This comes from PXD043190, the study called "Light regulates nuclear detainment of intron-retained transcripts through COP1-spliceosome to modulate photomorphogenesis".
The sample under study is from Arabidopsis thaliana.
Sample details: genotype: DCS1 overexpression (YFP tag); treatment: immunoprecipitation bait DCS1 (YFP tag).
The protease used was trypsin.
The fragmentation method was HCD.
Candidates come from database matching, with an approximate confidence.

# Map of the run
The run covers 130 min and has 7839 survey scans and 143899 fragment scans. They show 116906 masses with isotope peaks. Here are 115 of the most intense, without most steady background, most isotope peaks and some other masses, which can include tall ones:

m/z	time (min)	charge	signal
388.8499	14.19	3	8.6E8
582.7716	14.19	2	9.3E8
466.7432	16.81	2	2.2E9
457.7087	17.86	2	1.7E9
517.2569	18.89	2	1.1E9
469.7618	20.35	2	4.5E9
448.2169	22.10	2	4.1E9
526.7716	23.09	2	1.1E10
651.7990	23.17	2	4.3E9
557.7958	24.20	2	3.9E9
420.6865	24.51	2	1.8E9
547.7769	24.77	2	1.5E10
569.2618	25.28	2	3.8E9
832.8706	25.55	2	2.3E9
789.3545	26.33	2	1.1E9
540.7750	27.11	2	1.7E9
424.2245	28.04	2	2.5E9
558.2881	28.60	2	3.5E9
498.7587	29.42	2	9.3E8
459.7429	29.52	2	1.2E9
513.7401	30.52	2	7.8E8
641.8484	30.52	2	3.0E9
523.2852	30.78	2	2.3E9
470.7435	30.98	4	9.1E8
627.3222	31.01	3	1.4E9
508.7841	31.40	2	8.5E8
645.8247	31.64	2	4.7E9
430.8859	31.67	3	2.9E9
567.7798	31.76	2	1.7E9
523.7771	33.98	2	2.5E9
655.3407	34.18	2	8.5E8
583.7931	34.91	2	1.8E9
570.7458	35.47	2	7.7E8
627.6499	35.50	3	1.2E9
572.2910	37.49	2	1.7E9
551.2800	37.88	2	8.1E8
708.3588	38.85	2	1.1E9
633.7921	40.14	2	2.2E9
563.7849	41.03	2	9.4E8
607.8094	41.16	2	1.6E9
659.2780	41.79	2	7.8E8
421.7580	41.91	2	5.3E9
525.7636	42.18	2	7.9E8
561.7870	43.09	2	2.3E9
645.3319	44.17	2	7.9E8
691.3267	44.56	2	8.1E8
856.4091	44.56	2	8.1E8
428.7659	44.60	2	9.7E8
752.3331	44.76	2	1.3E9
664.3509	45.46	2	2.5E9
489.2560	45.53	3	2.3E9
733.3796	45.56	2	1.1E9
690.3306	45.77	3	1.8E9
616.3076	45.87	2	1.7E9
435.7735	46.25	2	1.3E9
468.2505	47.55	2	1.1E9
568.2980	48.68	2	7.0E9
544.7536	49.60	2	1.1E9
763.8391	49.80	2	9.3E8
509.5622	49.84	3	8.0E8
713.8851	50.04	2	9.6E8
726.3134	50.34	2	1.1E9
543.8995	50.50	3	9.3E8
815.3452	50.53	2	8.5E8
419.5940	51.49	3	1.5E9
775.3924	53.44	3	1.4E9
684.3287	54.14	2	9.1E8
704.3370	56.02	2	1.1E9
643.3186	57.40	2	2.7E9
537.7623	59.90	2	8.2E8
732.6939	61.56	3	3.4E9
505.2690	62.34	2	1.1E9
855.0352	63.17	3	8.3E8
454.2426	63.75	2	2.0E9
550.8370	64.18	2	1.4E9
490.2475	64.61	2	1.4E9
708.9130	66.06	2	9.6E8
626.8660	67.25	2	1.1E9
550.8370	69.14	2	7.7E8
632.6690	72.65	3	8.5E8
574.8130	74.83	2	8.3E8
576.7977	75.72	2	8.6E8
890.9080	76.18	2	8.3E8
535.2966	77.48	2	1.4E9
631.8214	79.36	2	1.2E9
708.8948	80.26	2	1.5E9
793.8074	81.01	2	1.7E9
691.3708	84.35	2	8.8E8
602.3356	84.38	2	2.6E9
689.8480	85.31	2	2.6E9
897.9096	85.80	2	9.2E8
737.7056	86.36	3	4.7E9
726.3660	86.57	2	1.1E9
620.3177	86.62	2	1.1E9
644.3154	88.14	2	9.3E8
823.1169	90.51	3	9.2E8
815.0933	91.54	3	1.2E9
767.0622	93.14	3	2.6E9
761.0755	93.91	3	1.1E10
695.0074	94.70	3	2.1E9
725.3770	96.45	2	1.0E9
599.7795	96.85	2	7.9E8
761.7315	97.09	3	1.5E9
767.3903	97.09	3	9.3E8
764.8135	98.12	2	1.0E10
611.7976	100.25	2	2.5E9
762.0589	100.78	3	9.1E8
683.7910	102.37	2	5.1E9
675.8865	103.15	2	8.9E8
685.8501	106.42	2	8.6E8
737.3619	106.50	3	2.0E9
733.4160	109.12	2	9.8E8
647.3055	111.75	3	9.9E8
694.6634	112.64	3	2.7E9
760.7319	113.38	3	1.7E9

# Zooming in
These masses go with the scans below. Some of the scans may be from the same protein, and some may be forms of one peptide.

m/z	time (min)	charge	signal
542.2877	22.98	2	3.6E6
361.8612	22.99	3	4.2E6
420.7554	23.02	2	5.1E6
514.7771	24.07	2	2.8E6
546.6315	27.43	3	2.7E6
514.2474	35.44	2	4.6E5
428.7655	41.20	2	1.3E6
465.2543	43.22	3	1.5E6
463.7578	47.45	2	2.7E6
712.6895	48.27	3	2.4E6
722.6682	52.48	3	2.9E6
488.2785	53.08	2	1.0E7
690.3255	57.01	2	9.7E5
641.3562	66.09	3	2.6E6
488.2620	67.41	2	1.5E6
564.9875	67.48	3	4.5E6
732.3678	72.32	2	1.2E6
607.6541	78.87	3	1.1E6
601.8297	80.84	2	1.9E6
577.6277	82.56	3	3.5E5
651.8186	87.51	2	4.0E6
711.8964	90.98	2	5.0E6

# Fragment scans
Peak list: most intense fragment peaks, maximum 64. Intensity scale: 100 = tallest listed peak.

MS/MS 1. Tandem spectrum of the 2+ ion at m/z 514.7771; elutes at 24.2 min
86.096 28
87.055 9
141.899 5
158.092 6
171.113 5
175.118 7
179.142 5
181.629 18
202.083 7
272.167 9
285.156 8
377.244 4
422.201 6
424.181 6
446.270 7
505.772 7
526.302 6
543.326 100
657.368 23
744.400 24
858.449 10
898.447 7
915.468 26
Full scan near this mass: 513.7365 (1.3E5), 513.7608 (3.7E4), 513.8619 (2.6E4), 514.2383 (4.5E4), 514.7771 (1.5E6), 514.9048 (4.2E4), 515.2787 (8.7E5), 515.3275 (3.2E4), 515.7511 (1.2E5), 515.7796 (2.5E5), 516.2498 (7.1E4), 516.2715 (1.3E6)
Sequence: LGNSNPSALR (confidence 99%)
Fragment ions: 175.118 is y1; 446.270 is y4; 543.326 is y5; 272.167 is y5^2; 657.368 is y6; 744.400 is y7; 858.449 is y8; 915.468 is y9; 171.113 is b2; 285.156 is b3; 158.092 is y1-NH3; 526.302 is y5-NH3; 898.447 is y9-NH3; 505.772 is p-H2O^2; 202.083 is internal-NS; 86.096 is immonium L/I; 87.055 is immonium N

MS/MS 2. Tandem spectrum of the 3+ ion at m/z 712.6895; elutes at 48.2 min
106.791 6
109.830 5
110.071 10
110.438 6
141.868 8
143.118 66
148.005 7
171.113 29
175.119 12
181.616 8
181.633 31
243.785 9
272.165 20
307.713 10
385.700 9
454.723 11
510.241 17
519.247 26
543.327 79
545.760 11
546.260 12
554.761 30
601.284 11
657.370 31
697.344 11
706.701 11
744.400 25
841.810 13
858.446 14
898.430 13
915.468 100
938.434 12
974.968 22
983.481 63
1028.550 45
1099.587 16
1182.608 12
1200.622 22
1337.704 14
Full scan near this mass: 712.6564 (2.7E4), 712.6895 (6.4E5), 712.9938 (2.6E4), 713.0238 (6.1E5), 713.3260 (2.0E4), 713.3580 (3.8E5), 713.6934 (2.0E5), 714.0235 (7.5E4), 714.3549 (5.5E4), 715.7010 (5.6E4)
Relative to scan 1, this peptide measures about 1107.51 Da heavier. The peaks in common include scan 1's y1, y5, y6, y7, y8 and y9.
Sequence: AVTNEHFHTALGNSNPSALR (confidence 99%)
Fragment ions: 175.119 is y1; 543.327 is y5; 657.370 is y6; 744.400 is y7; 858.446 is y8; 915.468 is y9; 1028.550 is y10; 1099.587 is y11; 1200.622 is y12; 1337.704 is y13; 983.481 is y18^2; 171.113 is b2; 272.165 is b3; 519.247 is b9^2; 554.761 is b10^2; 898.430 is y9-NH3; 1182.608 is y12-H2O; 974.968 is y18-NH3^2; 510.241 is b9-H2O^2; 545.760 is b10-H2O^2; 143.118 is a2; 110.071 is immonium H; 546.260 is b10-H2O^2 isotope

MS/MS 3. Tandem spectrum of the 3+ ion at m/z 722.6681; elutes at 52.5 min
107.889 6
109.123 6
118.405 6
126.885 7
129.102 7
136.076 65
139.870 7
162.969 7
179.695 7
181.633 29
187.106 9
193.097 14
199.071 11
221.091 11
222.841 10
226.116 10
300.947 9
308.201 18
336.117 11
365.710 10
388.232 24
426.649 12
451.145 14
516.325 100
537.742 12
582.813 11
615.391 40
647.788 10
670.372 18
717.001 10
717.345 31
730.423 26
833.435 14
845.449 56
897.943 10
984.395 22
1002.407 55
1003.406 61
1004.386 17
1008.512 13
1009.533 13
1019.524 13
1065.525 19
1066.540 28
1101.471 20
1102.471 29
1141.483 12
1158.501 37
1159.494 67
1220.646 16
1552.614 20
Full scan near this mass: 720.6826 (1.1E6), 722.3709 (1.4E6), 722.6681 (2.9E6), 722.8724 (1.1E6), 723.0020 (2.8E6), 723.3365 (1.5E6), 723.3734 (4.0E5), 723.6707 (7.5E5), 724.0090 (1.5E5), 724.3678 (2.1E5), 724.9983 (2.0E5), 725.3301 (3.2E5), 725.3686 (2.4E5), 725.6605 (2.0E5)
Sequence: EDEERLDDVGYDDVGGVRK (confidence 90%)
Fragment ions: 516.325 is y5; 615.391 is y6; 308.201 is y6^2; 730.423 is y7; 365.710 is y7^2; 845.449 is y8; 1008.512 is y9; 1065.525 is y10; 582.813 is y11^2; 1002.407 is b8; 1101.471 is b9; 1158.501 is b10; 129.102 is y1-H2O; 984.395 is b8-H2O; 1141.483 is b10-NH3; 717.001 is p-NH3^3; 193.097 is internal-GY-CO; 221.091 is internal-GY; 336.117 is internal-GYD; 451.145 is internal-GYDD; 136.076 is immonium Y; 1003.406 is b8 isotope

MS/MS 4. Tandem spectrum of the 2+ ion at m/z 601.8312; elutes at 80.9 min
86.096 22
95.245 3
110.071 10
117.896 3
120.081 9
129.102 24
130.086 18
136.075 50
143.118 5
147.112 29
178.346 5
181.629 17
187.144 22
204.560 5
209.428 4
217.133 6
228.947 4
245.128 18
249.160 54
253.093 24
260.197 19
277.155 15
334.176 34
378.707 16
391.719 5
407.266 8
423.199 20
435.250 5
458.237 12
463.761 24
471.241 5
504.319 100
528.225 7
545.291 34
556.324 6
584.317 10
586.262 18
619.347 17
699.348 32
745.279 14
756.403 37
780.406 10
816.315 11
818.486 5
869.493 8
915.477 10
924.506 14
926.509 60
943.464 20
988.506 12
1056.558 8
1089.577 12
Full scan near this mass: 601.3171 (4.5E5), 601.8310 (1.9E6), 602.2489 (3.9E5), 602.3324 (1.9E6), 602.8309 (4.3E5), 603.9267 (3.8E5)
Sequence: LYGLHDPFLK (confidence 99%)
Fragment ions: 147.112 is y1; 260.197 is y2; 407.266 is y3; 504.319 is y4; 619.347 is y5; 756.403 is y6; 378.707 is y6^2; 869.493 is y7; 435.250 is y7^2; 926.509 is y8; 463.761 is y8^2; 1089.577 is y9; 545.291 is y9^2; 277.155 is b2; 334.176 is b3; 584.317 is b5; 699.348 is b6; 943.464 is b8; 1056.558 is b9; 129.102 is y1-H2O; 130.086 is y1-NH3; 249.160 is a2; 556.324 is a5; 915.477 is a8; 217.133 is internal-PF-CO; 245.128 is internal-PF; 253.093 is internal-HD; 423.199 is internal-GLHD; 86.096 is immonium L/I; 110.071 is immonium H; 120.081 is immonium F; 136.075 is immonium Y

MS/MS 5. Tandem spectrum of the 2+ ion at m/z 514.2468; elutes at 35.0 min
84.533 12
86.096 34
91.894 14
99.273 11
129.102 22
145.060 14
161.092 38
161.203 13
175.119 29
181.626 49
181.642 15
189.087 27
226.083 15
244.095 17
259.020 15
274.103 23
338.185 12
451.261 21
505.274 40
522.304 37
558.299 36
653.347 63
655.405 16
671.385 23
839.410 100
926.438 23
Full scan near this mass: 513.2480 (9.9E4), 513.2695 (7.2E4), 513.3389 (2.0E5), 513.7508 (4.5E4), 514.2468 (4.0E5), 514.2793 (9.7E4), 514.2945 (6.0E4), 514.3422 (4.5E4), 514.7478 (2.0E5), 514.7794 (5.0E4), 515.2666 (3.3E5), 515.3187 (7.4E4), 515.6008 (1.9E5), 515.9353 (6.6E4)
Sequence: TSGEMAIYR (confidence 99%)
Fragment ions: 175.119 is y1; 338.185 is y2; 451.261 is y3; 522.304 is y4; 653.347 is y5; 839.410 is y7; 926.438 is y8; 189.087 is b2; 505.274 is y4-NH3; 161.092 is a2; 145.060 is internal-SG; 274.103 is internal-SGE; 86.096 is immonium L/I

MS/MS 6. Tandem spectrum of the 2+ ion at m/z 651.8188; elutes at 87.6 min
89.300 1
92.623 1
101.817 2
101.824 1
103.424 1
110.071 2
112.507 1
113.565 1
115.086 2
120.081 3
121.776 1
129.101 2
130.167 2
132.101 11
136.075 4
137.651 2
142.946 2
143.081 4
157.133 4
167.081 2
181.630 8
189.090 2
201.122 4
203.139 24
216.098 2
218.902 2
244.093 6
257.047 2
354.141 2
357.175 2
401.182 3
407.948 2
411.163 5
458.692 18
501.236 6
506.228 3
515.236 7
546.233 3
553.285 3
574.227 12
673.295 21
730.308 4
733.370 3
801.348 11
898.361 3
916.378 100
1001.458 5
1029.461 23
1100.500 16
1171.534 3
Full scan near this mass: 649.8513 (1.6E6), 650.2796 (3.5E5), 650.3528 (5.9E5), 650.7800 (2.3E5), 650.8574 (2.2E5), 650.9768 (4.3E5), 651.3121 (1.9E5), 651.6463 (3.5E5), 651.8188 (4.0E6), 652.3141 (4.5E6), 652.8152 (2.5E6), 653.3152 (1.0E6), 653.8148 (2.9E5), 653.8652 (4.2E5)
Sequence: DTHGYVGADLAAL (confidence 99%)
Fragment ions: 132.101 is y1; 203.139 is y2; 354.141 is b3; 411.163 is b4; 574.227 is b5; 673.295 is b6; 730.308 is b7; 801.348 is b8; 401.182 is b8^2; 916.378 is b9; 458.692 is b9^2; 1029.461 is b10; 515.236 is b10^2; 1100.500 is b11; 1171.534 is b12; 898.361 is b9-H2O; 506.228 is b10-H2O^2; 189.090 is a2; 546.233 is a5; 115.086 is internal-AA-CO; 143.081 is internal-AA; 244.093 is internal-GAD; 357.175 is internal-GADL; 110.071 is immonium H; 136.075 is immonium Y

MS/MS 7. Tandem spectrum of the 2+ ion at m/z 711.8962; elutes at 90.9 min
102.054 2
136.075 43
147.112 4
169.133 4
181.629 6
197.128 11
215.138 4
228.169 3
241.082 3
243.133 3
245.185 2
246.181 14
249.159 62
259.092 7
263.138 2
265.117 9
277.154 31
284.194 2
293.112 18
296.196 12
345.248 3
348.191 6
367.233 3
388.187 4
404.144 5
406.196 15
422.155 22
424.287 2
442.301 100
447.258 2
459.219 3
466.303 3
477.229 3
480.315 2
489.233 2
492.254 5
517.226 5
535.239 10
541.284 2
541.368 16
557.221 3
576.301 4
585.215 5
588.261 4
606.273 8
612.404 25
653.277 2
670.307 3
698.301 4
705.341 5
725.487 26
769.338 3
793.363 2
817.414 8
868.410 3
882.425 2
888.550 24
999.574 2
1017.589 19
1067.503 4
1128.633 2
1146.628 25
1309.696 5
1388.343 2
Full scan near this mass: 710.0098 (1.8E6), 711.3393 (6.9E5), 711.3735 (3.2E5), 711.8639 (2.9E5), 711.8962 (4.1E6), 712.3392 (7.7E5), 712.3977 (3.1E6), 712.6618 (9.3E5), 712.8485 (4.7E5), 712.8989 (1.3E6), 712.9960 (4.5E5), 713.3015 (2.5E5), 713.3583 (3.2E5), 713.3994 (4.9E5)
Sequence: IYEEYLAVPVVK (confidence 99%)
Fragment ions: 147.112 is y1; 246.181 is y2; 345.248 is y3; 442.301 is y4; 541.368 is y5; 612.404 is y6; 725.487 is y7; 888.550 is y8; 1017.589 is y9; 1146.628 is y10; 1309.696 is y11; 277.154 is b2; 406.196 is b3; 535.239 is b4; 698.301 is b5; 882.425 is b7; 228.169 is y2-H2O; 424.287 is y4-H2O; 999.574 is y9-H2O; 1128.633 is y10-H2O; 388.187 is b3-H2O; 517.226 is b4-H2O; 249.159 is a2; 670.307 is a5; 169.133 is internal-VP-CO; 197.128 is internal-VP; 241.082 is internal-EE-H2O; 259.092 is internal-EE; 265.117 is internal-YE-CO; 284.194 is internal-LAV; 293.112 is internal-YE; 296.196 is internal-VPV; 348.191 is internal-YLA; 367.233 is internal-AVPV; 404.144 is internal-YEE-H2O; 422.155 is internal-YEE; 447.258 is internal-YLAV; 477.229 is internal-EYLA; 585.215 is internal-YEEY; 102.054 is immonium E; 136.075 is immonium Y

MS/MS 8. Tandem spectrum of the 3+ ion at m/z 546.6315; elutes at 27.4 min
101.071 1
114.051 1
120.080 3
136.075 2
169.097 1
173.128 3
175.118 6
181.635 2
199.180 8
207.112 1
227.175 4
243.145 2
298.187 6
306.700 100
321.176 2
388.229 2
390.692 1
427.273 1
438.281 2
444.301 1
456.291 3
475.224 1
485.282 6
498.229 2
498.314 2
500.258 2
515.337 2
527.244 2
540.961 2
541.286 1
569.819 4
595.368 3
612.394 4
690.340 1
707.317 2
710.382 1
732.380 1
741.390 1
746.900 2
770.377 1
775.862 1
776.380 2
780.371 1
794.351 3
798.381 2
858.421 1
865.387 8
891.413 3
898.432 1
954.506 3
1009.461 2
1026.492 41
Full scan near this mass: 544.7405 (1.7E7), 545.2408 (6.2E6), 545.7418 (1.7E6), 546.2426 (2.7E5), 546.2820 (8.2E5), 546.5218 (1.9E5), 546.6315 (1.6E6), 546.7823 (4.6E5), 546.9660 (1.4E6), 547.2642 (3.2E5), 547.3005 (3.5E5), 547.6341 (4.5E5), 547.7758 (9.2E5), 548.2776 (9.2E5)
Sequence: GATNRPNSIDPALRR (confidence 90%)
Fragment ions: 175.118 is y1; 444.301 is y3; 515.337 is y4; 612.394 is y5; 306.700 is y5^2; 569.819 is y10^2; 500.258 is b5; 798.381 is b8; 1026.492 is b10; 732.380 is b14^2; 427.273 is y3-NH3; 498.314 is y4-NH3; 595.368 is y5-NH3; 298.187 is y5-NH3^2; 710.382 is y6-NH3; 746.900 is y13-NH3^2; 780.371 is b8-H2O; 390.692 is b8-H2O^2; 1009.461 is b10-NH3; 101.071 is a2; 540.961 is p-NH3^3; 169.097 is internal-PA; 438.281 is internal-PALR; 527.244 is internal-PNSID

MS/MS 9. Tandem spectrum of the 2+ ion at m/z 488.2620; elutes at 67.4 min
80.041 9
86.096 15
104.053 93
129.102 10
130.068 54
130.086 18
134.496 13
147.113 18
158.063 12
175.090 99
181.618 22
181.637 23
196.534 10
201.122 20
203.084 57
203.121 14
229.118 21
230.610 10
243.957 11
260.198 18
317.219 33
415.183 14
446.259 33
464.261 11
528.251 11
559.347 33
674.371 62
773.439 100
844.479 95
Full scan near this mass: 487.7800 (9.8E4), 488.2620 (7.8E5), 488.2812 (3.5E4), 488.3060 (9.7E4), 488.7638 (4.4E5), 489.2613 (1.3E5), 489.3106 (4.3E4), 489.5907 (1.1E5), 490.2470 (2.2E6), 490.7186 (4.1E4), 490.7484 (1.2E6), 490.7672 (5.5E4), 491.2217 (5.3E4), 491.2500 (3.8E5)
Sequence: MAVDIEGLK (confidence 99%)
Fragment ions: 147.113 is y1; 260.198 is y2; 317.219 is y3; 446.259 is y4; 559.347 is y5; 674.371 is y6; 773.439 is y7; 844.479 is y8; 203.084 is b2; 129.102 is y1-H2O; 130.086 is y1-NH3; 175.090 is a2; 201.122 is internal-DI-CO; 229.118 is internal-DI; 415.183 is internal-DIEG; 86.096 is immonium L/I; 104.053 is immonium M

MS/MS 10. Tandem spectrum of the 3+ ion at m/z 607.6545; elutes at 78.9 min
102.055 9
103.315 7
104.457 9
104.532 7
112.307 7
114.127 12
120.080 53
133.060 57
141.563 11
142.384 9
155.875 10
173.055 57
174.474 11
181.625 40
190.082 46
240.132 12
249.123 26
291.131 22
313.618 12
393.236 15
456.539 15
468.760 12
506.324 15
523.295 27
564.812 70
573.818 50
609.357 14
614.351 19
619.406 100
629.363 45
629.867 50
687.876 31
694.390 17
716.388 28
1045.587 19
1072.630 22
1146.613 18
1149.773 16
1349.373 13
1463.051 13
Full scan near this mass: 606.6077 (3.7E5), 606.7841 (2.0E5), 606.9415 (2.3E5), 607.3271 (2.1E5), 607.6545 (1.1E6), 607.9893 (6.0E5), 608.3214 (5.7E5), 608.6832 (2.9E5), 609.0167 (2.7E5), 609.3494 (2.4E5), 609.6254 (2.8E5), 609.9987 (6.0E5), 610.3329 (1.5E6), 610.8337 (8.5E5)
Sequence: RVHILPVDDTVEGVTGN (confidence 99%)
Fragment ions: 133.060 is y1; 190.082 is y2; 291.131 is y3; 393.236 is b3; 506.324 is b4; 619.406 is b5; 1045.587 is b9; 523.295 is b9^2; 1146.613 is b10; 573.818 is b10^2; 687.876 is b12^2; 716.388 is b13^2; 173.055 is y2-NH3; 120.080 is b2-NH3^2; 564.812 is b10-H2O^2; 614.351 is b11-H2O^2; 102.055 is immonium E

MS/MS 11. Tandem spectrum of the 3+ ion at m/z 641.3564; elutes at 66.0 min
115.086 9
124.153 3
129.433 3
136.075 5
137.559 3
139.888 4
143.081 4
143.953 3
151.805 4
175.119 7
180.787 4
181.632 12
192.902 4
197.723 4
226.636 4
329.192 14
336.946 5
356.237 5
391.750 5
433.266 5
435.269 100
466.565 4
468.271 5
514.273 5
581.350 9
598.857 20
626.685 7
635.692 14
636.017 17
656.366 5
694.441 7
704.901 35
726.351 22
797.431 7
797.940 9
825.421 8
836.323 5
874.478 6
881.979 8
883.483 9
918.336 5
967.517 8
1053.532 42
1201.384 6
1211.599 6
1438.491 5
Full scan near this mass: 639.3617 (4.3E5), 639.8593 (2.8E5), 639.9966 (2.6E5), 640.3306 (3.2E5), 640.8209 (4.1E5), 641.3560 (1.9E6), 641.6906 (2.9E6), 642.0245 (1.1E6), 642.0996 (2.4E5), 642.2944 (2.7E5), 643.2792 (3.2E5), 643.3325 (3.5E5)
Sequence: GATNRPDIIDSALLRPGR (confidence 90%)
Fragment ions: 175.119 is y1; 329.192 is y3; 356.237 is y6^2; 391.750 is y7^2; 435.269 is y8^2; 825.421 is b8; 1053.532 is b10; 1211.599 is b12; 797.431 is b15^2; 874.478 is b17^2; 468.271 is y4-NH3; 581.350 is y5-NH3; 694.441 is y6-NH3

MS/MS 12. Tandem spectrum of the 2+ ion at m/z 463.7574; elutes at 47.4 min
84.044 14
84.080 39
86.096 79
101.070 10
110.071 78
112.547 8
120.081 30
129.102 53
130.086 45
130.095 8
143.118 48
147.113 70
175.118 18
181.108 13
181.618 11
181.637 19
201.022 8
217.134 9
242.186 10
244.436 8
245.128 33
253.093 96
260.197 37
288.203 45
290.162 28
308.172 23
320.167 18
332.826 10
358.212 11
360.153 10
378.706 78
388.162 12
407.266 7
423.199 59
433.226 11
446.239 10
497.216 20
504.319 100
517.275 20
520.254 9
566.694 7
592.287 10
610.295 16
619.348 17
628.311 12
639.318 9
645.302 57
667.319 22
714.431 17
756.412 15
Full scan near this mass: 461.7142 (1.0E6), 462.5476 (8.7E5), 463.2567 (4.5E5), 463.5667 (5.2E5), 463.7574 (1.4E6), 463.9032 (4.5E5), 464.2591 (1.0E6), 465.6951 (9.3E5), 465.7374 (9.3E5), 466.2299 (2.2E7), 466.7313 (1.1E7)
Compared with scan 4, this peptide measures about 276.15 Da lighter. The peaks in common include that scan's y1, y2, y3, y4, y5, y6 and y6^2. Moved by the same mass: that scan's b5 to 308.172 (b3 here), b6 to 423.199 (b4 here), b8 to 667.319 (b6 here).
Sequence: GLHDPFLK (confidence 99%)
Fragment ions: 147.113 is y1; 260.197 is y2; 407.266 is y3; 504.319 is y4; 619.348 is y5; 756.412 is y6; 378.706 is y6^2; 308.172 is b3; 423.199 is b4; 520.254 is b5; 667.319 is b6; 129.102 is y1-H2O; 130.086 is y1-NH3; 242.186 is y2-H2O; 290.162 is b3-H2O; 143.118 is a2; 217.134 is internal-PF-CO; 245.128 is internal-PF; 253.093 is internal-HD; 358.212 is internal-PFL; 497.216 is internal-HDPF; 84.080 is immonium K-NH3; 86.096 is immonium L/I; 110.071 is immonium H; 120.081 is immonium F

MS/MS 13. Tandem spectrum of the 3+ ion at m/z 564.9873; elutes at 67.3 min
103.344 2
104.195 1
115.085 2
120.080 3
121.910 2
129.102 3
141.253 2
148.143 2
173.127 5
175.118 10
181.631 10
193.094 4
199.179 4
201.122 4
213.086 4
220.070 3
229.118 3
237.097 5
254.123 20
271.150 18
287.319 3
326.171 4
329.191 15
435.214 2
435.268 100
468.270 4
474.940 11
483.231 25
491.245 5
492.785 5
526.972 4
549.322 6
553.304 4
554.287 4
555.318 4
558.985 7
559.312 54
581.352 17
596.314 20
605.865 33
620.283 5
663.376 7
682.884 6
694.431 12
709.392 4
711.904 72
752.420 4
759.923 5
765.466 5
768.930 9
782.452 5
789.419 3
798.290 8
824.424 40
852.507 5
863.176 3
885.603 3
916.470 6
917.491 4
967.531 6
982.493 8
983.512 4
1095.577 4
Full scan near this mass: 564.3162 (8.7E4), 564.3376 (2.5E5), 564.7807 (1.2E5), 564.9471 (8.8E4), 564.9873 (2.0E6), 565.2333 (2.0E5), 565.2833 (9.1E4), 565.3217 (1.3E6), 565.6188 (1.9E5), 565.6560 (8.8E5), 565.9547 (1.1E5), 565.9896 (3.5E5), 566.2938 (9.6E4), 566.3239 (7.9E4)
Compared with scan 11, the neutral mass is about 229.11 Da lighter. The peaks in common include that scan's y1, y3 and y8^2. Moved by the same mass, divided by the ion's charge: that scan's b8 to 596.314 (b5 here), b10 to 824.424 (b7 here), b12 to 982.493 (b9 here), b15^2 to 682.884 (b12^2 here), b17^2 to 759.923 (b14^2 here).
Sequence: NRPDIIDSALLRPGR (confidence 99%)
Fragment ions: 175.118 is y1; 329.191 is y3; 435.268 is y8^2; 492.785 is y9^2; 549.322 is y10^2; 605.865 is y11^2; 663.376 is y12^2; 711.904 is y13^2; 474.940 is y13^3; 526.972 is y14^3; 271.150 is b2; 483.231 is b4; 596.314 is b5; 709.392 is b6; 824.424 is b7; 982.493 is b9; 1095.577 is b10; 682.884 is b12^2; 759.923 is b14^2; 468.270 is y4-NH3; 581.352 is y5-NH3; 694.431 is y6-NH3; 765.466 is y7-NH3; 852.507 is y8-NH3; 967.531 is y9-NH3; 254.123 is b2-NH3; 558.985 is p-H2O^3; 559.312 is p-NH3^3; 201.122 is internal-DI-CO; 213.086 is internal-PD; 229.118 is internal-DI; 326.171 is internal-PDI

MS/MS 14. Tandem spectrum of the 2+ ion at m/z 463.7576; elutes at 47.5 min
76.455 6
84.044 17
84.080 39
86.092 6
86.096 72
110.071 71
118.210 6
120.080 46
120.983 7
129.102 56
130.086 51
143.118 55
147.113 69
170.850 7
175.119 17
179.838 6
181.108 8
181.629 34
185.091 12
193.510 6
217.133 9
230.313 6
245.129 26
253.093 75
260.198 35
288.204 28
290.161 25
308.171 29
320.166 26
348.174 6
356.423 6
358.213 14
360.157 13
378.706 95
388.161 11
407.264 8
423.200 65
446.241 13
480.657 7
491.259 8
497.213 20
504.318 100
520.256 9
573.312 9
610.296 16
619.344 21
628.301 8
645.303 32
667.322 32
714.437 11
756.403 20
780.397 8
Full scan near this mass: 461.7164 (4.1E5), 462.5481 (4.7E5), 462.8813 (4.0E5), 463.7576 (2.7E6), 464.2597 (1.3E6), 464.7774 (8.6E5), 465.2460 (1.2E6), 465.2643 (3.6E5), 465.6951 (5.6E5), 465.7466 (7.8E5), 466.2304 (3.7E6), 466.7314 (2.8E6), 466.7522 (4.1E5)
Same precursor as scan 12 and at about the same time. Shared peaks include that scan's b6, y1, y2, y3, y4, y5, y6 and y6^2.
Sequence: GLHDPFLK (confidence 99%)
Fragment ions: 147.113 is y1; 260.198 is y2; 407.264 is y3; 504.318 is y4; 619.344 is y5; 756.403 is y6; 378.706 is y6^2; 308.171 is b3; 423.200 is b4; 520.256 is b5; 667.322 is b6; 780.397 is b7; 129.102 is y1-H2O; 130.086 is y1-NH3; 290.161 is b3-H2O; 143.118 is a2; 217.133 is internal-PF-CO; 245.129 is internal-PF; 253.093 is internal-HD; 358.213 is internal-PFL; 360.157 is internal-DPF; 497.213 is internal-HDPF; 84.080 is immonium K-NH3; 86.096 is immonium L/I; 110.071 is immonium H; 120.080 is immonium F

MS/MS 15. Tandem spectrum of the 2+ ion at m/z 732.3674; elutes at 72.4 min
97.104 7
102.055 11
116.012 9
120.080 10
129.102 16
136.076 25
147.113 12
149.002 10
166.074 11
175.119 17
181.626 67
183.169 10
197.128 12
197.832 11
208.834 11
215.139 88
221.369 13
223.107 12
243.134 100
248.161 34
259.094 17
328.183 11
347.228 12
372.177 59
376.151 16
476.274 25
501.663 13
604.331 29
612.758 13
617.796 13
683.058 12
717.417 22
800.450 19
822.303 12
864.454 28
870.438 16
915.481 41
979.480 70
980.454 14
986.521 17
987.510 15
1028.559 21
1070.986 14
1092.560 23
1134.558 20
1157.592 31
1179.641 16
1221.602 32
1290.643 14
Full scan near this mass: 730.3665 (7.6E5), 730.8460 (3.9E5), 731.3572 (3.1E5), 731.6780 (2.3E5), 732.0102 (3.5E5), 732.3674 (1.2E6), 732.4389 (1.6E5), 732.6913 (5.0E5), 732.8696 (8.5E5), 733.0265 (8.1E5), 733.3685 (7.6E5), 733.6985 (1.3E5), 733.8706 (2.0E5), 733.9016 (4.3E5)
Sequence: LEEIDM[+15.9949]LQEVTK (confidence 99%)
Fragment ions: 147.113 is y1; 248.161 is y2; 347.228 is y3; 476.274 is y4; 604.331 is y5; 717.417 is y6; 864.454 is y7; 979.480 is y8; 1092.560 is y9; 1221.602 is y10; 243.134 is b2; 372.177 is b3; 129.102 is y1-H2O; 800.450 is y7-CH4SO; 915.481 is y8-CH4SO; 1028.559 is y9-CH4SO; 215.139 is a2; 259.094 is internal-EE; 102.055 is immonium E

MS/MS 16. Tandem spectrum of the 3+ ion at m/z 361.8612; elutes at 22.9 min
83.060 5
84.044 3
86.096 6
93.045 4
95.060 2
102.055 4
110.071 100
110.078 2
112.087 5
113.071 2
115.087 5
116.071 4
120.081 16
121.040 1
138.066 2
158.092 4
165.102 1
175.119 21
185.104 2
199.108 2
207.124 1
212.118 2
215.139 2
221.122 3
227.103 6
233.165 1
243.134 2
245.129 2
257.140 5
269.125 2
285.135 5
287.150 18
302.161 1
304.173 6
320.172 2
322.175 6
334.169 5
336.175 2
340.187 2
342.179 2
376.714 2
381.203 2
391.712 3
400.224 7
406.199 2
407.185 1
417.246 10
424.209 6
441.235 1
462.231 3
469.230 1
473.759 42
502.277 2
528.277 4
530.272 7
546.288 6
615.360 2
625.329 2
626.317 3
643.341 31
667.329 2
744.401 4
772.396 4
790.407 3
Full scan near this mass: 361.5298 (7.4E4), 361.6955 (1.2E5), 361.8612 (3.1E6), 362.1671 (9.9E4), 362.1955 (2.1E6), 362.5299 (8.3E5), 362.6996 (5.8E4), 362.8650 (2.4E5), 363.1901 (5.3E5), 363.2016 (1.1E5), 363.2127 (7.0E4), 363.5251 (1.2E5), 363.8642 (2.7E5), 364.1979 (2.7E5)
Sequence: HFRPELER (confidence 99%)
Fragment ions: 175.119 is y1; 417.246 is y3; 546.288 is y4; 643.341 is y5; 322.175 is y5^2; 400.224 is y6^2; 473.759 is y7^2; 285.135 is b2; 441.235 is b3; 221.122 is b3^2; 667.329 is b5; 334.169 is b5^2; 158.092 is y1-NH3; 528.277 is y4-H2O; 625.329 is y5-H2O; 626.317 is y5-NH3; 391.712 is y6-NH3^2; 424.209 is b3-NH3; 212.118 is b3-H2O^2; 257.140 is a2; 199.108 is internal-PE-CO; 215.139 is internal-EL-CO; 227.103 is internal-PE; 243.134 is internal-EL; 340.187 is internal-PEL; 469.230 is internal-PELE; 530.272 is internal-FRPE; 84.044 is immonium E-H2O; 86.096 is immonium L/I; 102.055 is immonium E; 110.071 is immonium H; 112.087 is immonium R-NH3; 120.081 is immonium F

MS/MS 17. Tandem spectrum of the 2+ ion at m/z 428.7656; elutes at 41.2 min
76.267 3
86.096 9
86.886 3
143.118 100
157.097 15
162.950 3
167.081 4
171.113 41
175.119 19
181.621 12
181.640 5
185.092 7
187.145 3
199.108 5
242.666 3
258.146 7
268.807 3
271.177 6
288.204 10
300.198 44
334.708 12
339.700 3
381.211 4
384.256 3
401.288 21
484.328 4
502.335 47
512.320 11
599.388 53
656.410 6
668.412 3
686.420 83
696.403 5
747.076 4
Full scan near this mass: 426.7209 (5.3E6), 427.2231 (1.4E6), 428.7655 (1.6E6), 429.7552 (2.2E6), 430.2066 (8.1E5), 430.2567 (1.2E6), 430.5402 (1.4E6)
Sequence: AVSPTILR (confidence 99%)
Fragment ions: 175.119 is y1; 288.204 is y2; 401.288 is y3; 502.335 is y4; 599.388 is y5; 300.198 is y5^2; 686.420 is y6; 171.113 is b2; 258.146 is b3; 271.177 is y2-NH3; 384.256 is y3-NH3; 484.328 is y4-H2O; 242.666 is y4-H2O^2; 668.412 is y6-H2O; 334.708 is y6-H2O^2; 143.118 is a2; 157.097 is internal-SP-CO; 167.081 is internal-SP-H2O; 185.092 is internal-SP; 199.108 is internal-PT; 86.096 is immonium L/I

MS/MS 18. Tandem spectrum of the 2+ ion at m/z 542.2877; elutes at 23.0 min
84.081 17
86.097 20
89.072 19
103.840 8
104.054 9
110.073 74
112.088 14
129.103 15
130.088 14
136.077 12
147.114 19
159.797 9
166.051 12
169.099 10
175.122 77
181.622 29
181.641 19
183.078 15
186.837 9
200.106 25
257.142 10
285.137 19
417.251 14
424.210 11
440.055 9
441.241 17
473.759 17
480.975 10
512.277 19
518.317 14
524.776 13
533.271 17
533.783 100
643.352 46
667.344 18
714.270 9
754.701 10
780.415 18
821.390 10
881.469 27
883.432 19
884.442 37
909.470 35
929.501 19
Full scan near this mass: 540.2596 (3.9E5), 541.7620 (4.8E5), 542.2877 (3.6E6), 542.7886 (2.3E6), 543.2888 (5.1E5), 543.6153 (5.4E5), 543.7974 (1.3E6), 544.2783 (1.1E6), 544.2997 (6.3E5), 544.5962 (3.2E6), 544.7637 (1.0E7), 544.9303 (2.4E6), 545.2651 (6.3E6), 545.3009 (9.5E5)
Same neutral mass as scan 16, at another charge and at about the same time. The peaks in common include that scan's b2, b3, b5, y1, y3, y5 and y7^2.
Sequence: HFRPELER (confidence 95%)
Fragment ions: 175.122 is y1; 417.251 is y3; 643.352 is y5; 473.759 is y7^2; 285.137 is b2; 441.241 is b3; 667.344 is b5; 780.415 is b6; 909.470 is b7; 929.501 is y7-NH3; 424.210 is b3-NH3; 257.142 is a2; 881.469 is a7; 533.783 is p-NH3^2; 86.097 is immonium L/I; 110.073 is immonium H; 112.088 is immonium R-NH3

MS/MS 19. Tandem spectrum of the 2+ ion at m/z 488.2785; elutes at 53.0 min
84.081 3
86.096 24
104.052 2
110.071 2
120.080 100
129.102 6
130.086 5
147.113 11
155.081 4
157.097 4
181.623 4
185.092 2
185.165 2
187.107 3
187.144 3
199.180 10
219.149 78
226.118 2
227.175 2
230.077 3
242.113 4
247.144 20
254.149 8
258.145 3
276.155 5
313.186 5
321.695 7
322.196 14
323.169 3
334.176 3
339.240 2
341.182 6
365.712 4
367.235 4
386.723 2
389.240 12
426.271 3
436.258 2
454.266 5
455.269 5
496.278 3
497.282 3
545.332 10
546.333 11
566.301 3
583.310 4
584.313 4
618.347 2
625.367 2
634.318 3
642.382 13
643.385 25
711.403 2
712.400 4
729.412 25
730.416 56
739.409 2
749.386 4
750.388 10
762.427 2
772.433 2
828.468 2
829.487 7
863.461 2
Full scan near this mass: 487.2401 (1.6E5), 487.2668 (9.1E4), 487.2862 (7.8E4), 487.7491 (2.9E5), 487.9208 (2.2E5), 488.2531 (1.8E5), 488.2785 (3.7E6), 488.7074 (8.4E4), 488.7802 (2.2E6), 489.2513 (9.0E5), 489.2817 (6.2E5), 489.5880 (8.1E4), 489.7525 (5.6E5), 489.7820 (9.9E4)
Sequence: FVSPGVLEK (confidence 99%)
Fragment ions: 147.113 is y1; 276.155 is y2; 389.240 is y3; 545.332 is y5; 642.382 is y6; 321.695 is y6^2; 729.412 is y7; 247.144 is b2; 334.176 is b3; 129.102 is y1-H2O; 130.086 is y1-NH3; 258.145 is y2-H2O; 711.403 is y7-H2O; 219.149 is a2; 155.081 is internal-PG; 157.097 is internal-GV; 185.092 is internal-SP; 187.107 is internal-VS; 242.113 is internal-SPG; 254.149 is internal-PGV; 341.182 is internal-VSPG; 367.235 is internal-PGVL; 496.278 is internal-PGVLE; 84.081 is immonium K-NH3; 86.096 is immonium L/I; 120.080 is immonium F

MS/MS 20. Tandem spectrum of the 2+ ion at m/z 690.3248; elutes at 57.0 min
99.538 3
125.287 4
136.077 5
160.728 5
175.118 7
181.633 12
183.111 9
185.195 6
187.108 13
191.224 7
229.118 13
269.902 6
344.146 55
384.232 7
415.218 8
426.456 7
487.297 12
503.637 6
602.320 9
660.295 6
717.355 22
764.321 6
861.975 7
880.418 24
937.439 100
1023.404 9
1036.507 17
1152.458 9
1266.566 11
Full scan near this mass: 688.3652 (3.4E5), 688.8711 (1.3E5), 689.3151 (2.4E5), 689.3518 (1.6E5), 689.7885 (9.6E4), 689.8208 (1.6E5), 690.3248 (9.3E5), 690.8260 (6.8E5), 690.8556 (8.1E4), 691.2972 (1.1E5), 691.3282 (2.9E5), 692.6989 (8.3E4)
Sequence: LDDVGYDDVGGVR (confidence 99%)
Fragment ions: 175.118 is y1; 487.297 is y5; 602.320 is y6; 717.355 is y7; 880.418 is y8; 937.439 is y9; 1036.507 is y10; 1266.566 is y12; 229.118 is b2; 344.146 is b3; 136.077 is immonium Y

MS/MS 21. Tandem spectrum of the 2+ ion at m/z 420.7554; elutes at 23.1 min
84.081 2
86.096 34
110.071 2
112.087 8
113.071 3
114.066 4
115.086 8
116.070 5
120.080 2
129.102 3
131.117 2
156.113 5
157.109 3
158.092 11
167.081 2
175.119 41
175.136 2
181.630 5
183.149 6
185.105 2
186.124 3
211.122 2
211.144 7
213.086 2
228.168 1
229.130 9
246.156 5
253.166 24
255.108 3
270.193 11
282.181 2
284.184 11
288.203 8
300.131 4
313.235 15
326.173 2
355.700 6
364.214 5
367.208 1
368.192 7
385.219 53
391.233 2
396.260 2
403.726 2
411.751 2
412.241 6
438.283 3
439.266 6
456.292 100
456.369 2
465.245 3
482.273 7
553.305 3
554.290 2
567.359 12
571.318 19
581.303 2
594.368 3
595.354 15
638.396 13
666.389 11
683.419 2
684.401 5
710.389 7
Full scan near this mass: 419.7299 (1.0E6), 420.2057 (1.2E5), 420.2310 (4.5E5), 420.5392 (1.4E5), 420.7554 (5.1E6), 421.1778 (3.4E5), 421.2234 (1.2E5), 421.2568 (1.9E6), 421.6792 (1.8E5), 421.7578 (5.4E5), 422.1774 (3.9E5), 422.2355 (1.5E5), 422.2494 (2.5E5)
Sequence: LRDPIAR (confidence 50%); alternatively IRDPLAR (confidence 50%)
Mass alone cannot separate the I and L versions.
Fragment ions for the leading candidate: 175.119 is y1; 246.156 is y2; 456.292 is y4; 571.318 is y5; 364.214 is y6^2; 270.193 is b2; 385.219 is b3; 482.273 is b4; 595.354 is b5; 666.389 is b6; 157.109 is y1-H2O; 158.092 is y1-NH3; 229.130 is y2-NH3; 438.283 is y4-H2O; 439.266 is y4-NH3; 553.305 is y5-H2O; 554.290 is y5-NH3; 710.389 is y6-NH3; 355.700 is y6-NH3^2; 253.166 is b2-NH3; 367.208 is b3-H2O; 368.192 is b3-NH3; 465.245 is b4-NH3; 567.359 is a5; 638.396 is a6; 411.751 is p-H2O^2; 412.241 is p-NH3^2; 183.149 is internal-PI-CO; 211.144 is internal-PI; 213.086 is internal-DP; 282.181 is internal-PIA; 326.173 is internal-DPI; 86.096 is immonium L/I; 112.087 is immonium R-NH3

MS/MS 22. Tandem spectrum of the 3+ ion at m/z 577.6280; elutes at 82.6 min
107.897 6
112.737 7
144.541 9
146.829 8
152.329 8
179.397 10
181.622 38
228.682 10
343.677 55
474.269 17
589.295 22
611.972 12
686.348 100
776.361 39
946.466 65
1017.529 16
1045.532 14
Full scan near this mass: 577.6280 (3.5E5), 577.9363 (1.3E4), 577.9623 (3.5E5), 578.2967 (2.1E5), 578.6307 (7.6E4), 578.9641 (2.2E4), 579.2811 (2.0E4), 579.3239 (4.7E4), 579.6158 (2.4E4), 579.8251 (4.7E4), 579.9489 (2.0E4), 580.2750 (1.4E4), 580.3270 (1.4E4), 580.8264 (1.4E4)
Sequence: FDREIDIGVPDEIGR (confidence 90%)
Fragment ions: 474.269 is y4; 589.295 is y5; 686.348 is y6; 343.677 is y6^2; 776.361 is b6; 946.466 is b8; 1045.532 is b9

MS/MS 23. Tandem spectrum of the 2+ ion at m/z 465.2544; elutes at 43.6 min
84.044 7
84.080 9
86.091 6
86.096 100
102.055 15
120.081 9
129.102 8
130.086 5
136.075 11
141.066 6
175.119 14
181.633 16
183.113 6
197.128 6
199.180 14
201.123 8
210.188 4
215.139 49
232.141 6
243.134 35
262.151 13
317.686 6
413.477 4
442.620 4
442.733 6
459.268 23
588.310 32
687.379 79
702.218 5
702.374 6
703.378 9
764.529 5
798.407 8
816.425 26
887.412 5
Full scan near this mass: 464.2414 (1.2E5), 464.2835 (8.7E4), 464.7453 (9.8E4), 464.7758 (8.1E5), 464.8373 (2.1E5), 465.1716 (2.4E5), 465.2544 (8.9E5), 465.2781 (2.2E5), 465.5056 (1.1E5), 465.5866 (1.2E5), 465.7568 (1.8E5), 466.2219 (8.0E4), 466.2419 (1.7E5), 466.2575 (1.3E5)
Sequence: LEVENLGR (confidence 95%)
Fragment ions: 175.119 is y1; 232.141 is y2; 459.268 is y4; 588.310 is y5; 687.379 is y6; 816.425 is y7; 243.134 is b2; 798.407 is y7-H2O; 215.139 is a2; 84.044 is immonium E-H2O; 86.096 is immonium L/I; 102.055 is immonium E

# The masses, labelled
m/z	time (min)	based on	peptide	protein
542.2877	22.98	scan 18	HFRPELER	At5g08530
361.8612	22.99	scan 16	HFRPELER	At5g08530
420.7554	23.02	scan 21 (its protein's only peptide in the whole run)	LRDPIAR (I or L uncertain)	PLGG1 (rests on one peptide)
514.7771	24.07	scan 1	LGNSNPSALR	CDC48A (or a close relative)
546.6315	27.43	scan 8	GATNRPNSIDPALRR	CDC48A (or a close relative)
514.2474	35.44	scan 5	TSGEMAIYR	USP
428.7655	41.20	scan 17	AVSPTILR	At5g08530
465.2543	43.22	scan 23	LEVENLGR	FPP6
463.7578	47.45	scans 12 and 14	GLHDPFLK	At5g08530
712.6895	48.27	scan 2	AVTNEHFHTALGNSNPSALR	CDC48A
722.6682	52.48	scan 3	EDEERLDDVGYDDVGGVRK	CDC48A
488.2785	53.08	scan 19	FVSPGVLEK	At3g62120
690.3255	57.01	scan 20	LDDVGYDDVGGVR	CDC48A
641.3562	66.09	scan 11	GATNRPDIIDSALLRPGR	CDC48A (or a close relative)
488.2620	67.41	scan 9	MAVDIEGLK	FPP6
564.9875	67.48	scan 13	NRPDIIDSALLRPGR	CDC48A (or a close relative)
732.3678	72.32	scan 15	LEEIDM[+15.9949]LQEVTK	At5g08530
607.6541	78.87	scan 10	RVHILPVDDTVEGVTGN	CDC48A (or a close relative)
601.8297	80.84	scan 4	LYGLHDPFLK	At5g08530
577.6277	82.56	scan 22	FDREIDIGVPDEIGR	CDC48A (or a close relative)
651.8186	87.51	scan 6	DTHGYVGADLAAL	CDC48A (or a close relative)
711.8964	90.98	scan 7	IYEEYLAVPVVK	At3g62120

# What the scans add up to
- Scans 1, 2, 3, 6, 8, 10, 11, 13, 20 and 22: 10 peptides of Cell division control protein 48 homolog A (CDC48A, P54609). These scans cover residues 117-133, 196-214, 348-362, 366-380, 405-417, 449-468 and 625-642 of its 809 residues. 7 of the peptides could also come from a close relative.
- Scans 4, 12, 14, 15, 16, 17 and 18: 5 peptides of NADH dehydrogenase [ubiquinone] flavoprotein 1, mitochondrial (At5g08530, Q9FNN5). These scans cover residues 68-77, 272-279, 429-440 and 464-471 of its 486 residues.
- Scans 7 and 19: 2 peptides of Proline--tRNA ligase, cytoplasmic (At3g62120, Q9M1R2). These scans cover residues 114-122 and 229-240 of its 530 residues.
- Scans 9 and 23: 2 peptides of Filament-like plant protein 6 (FPP6, Q9C698). These scans cover residues 352-359 and 806-814 of its 1054 residues.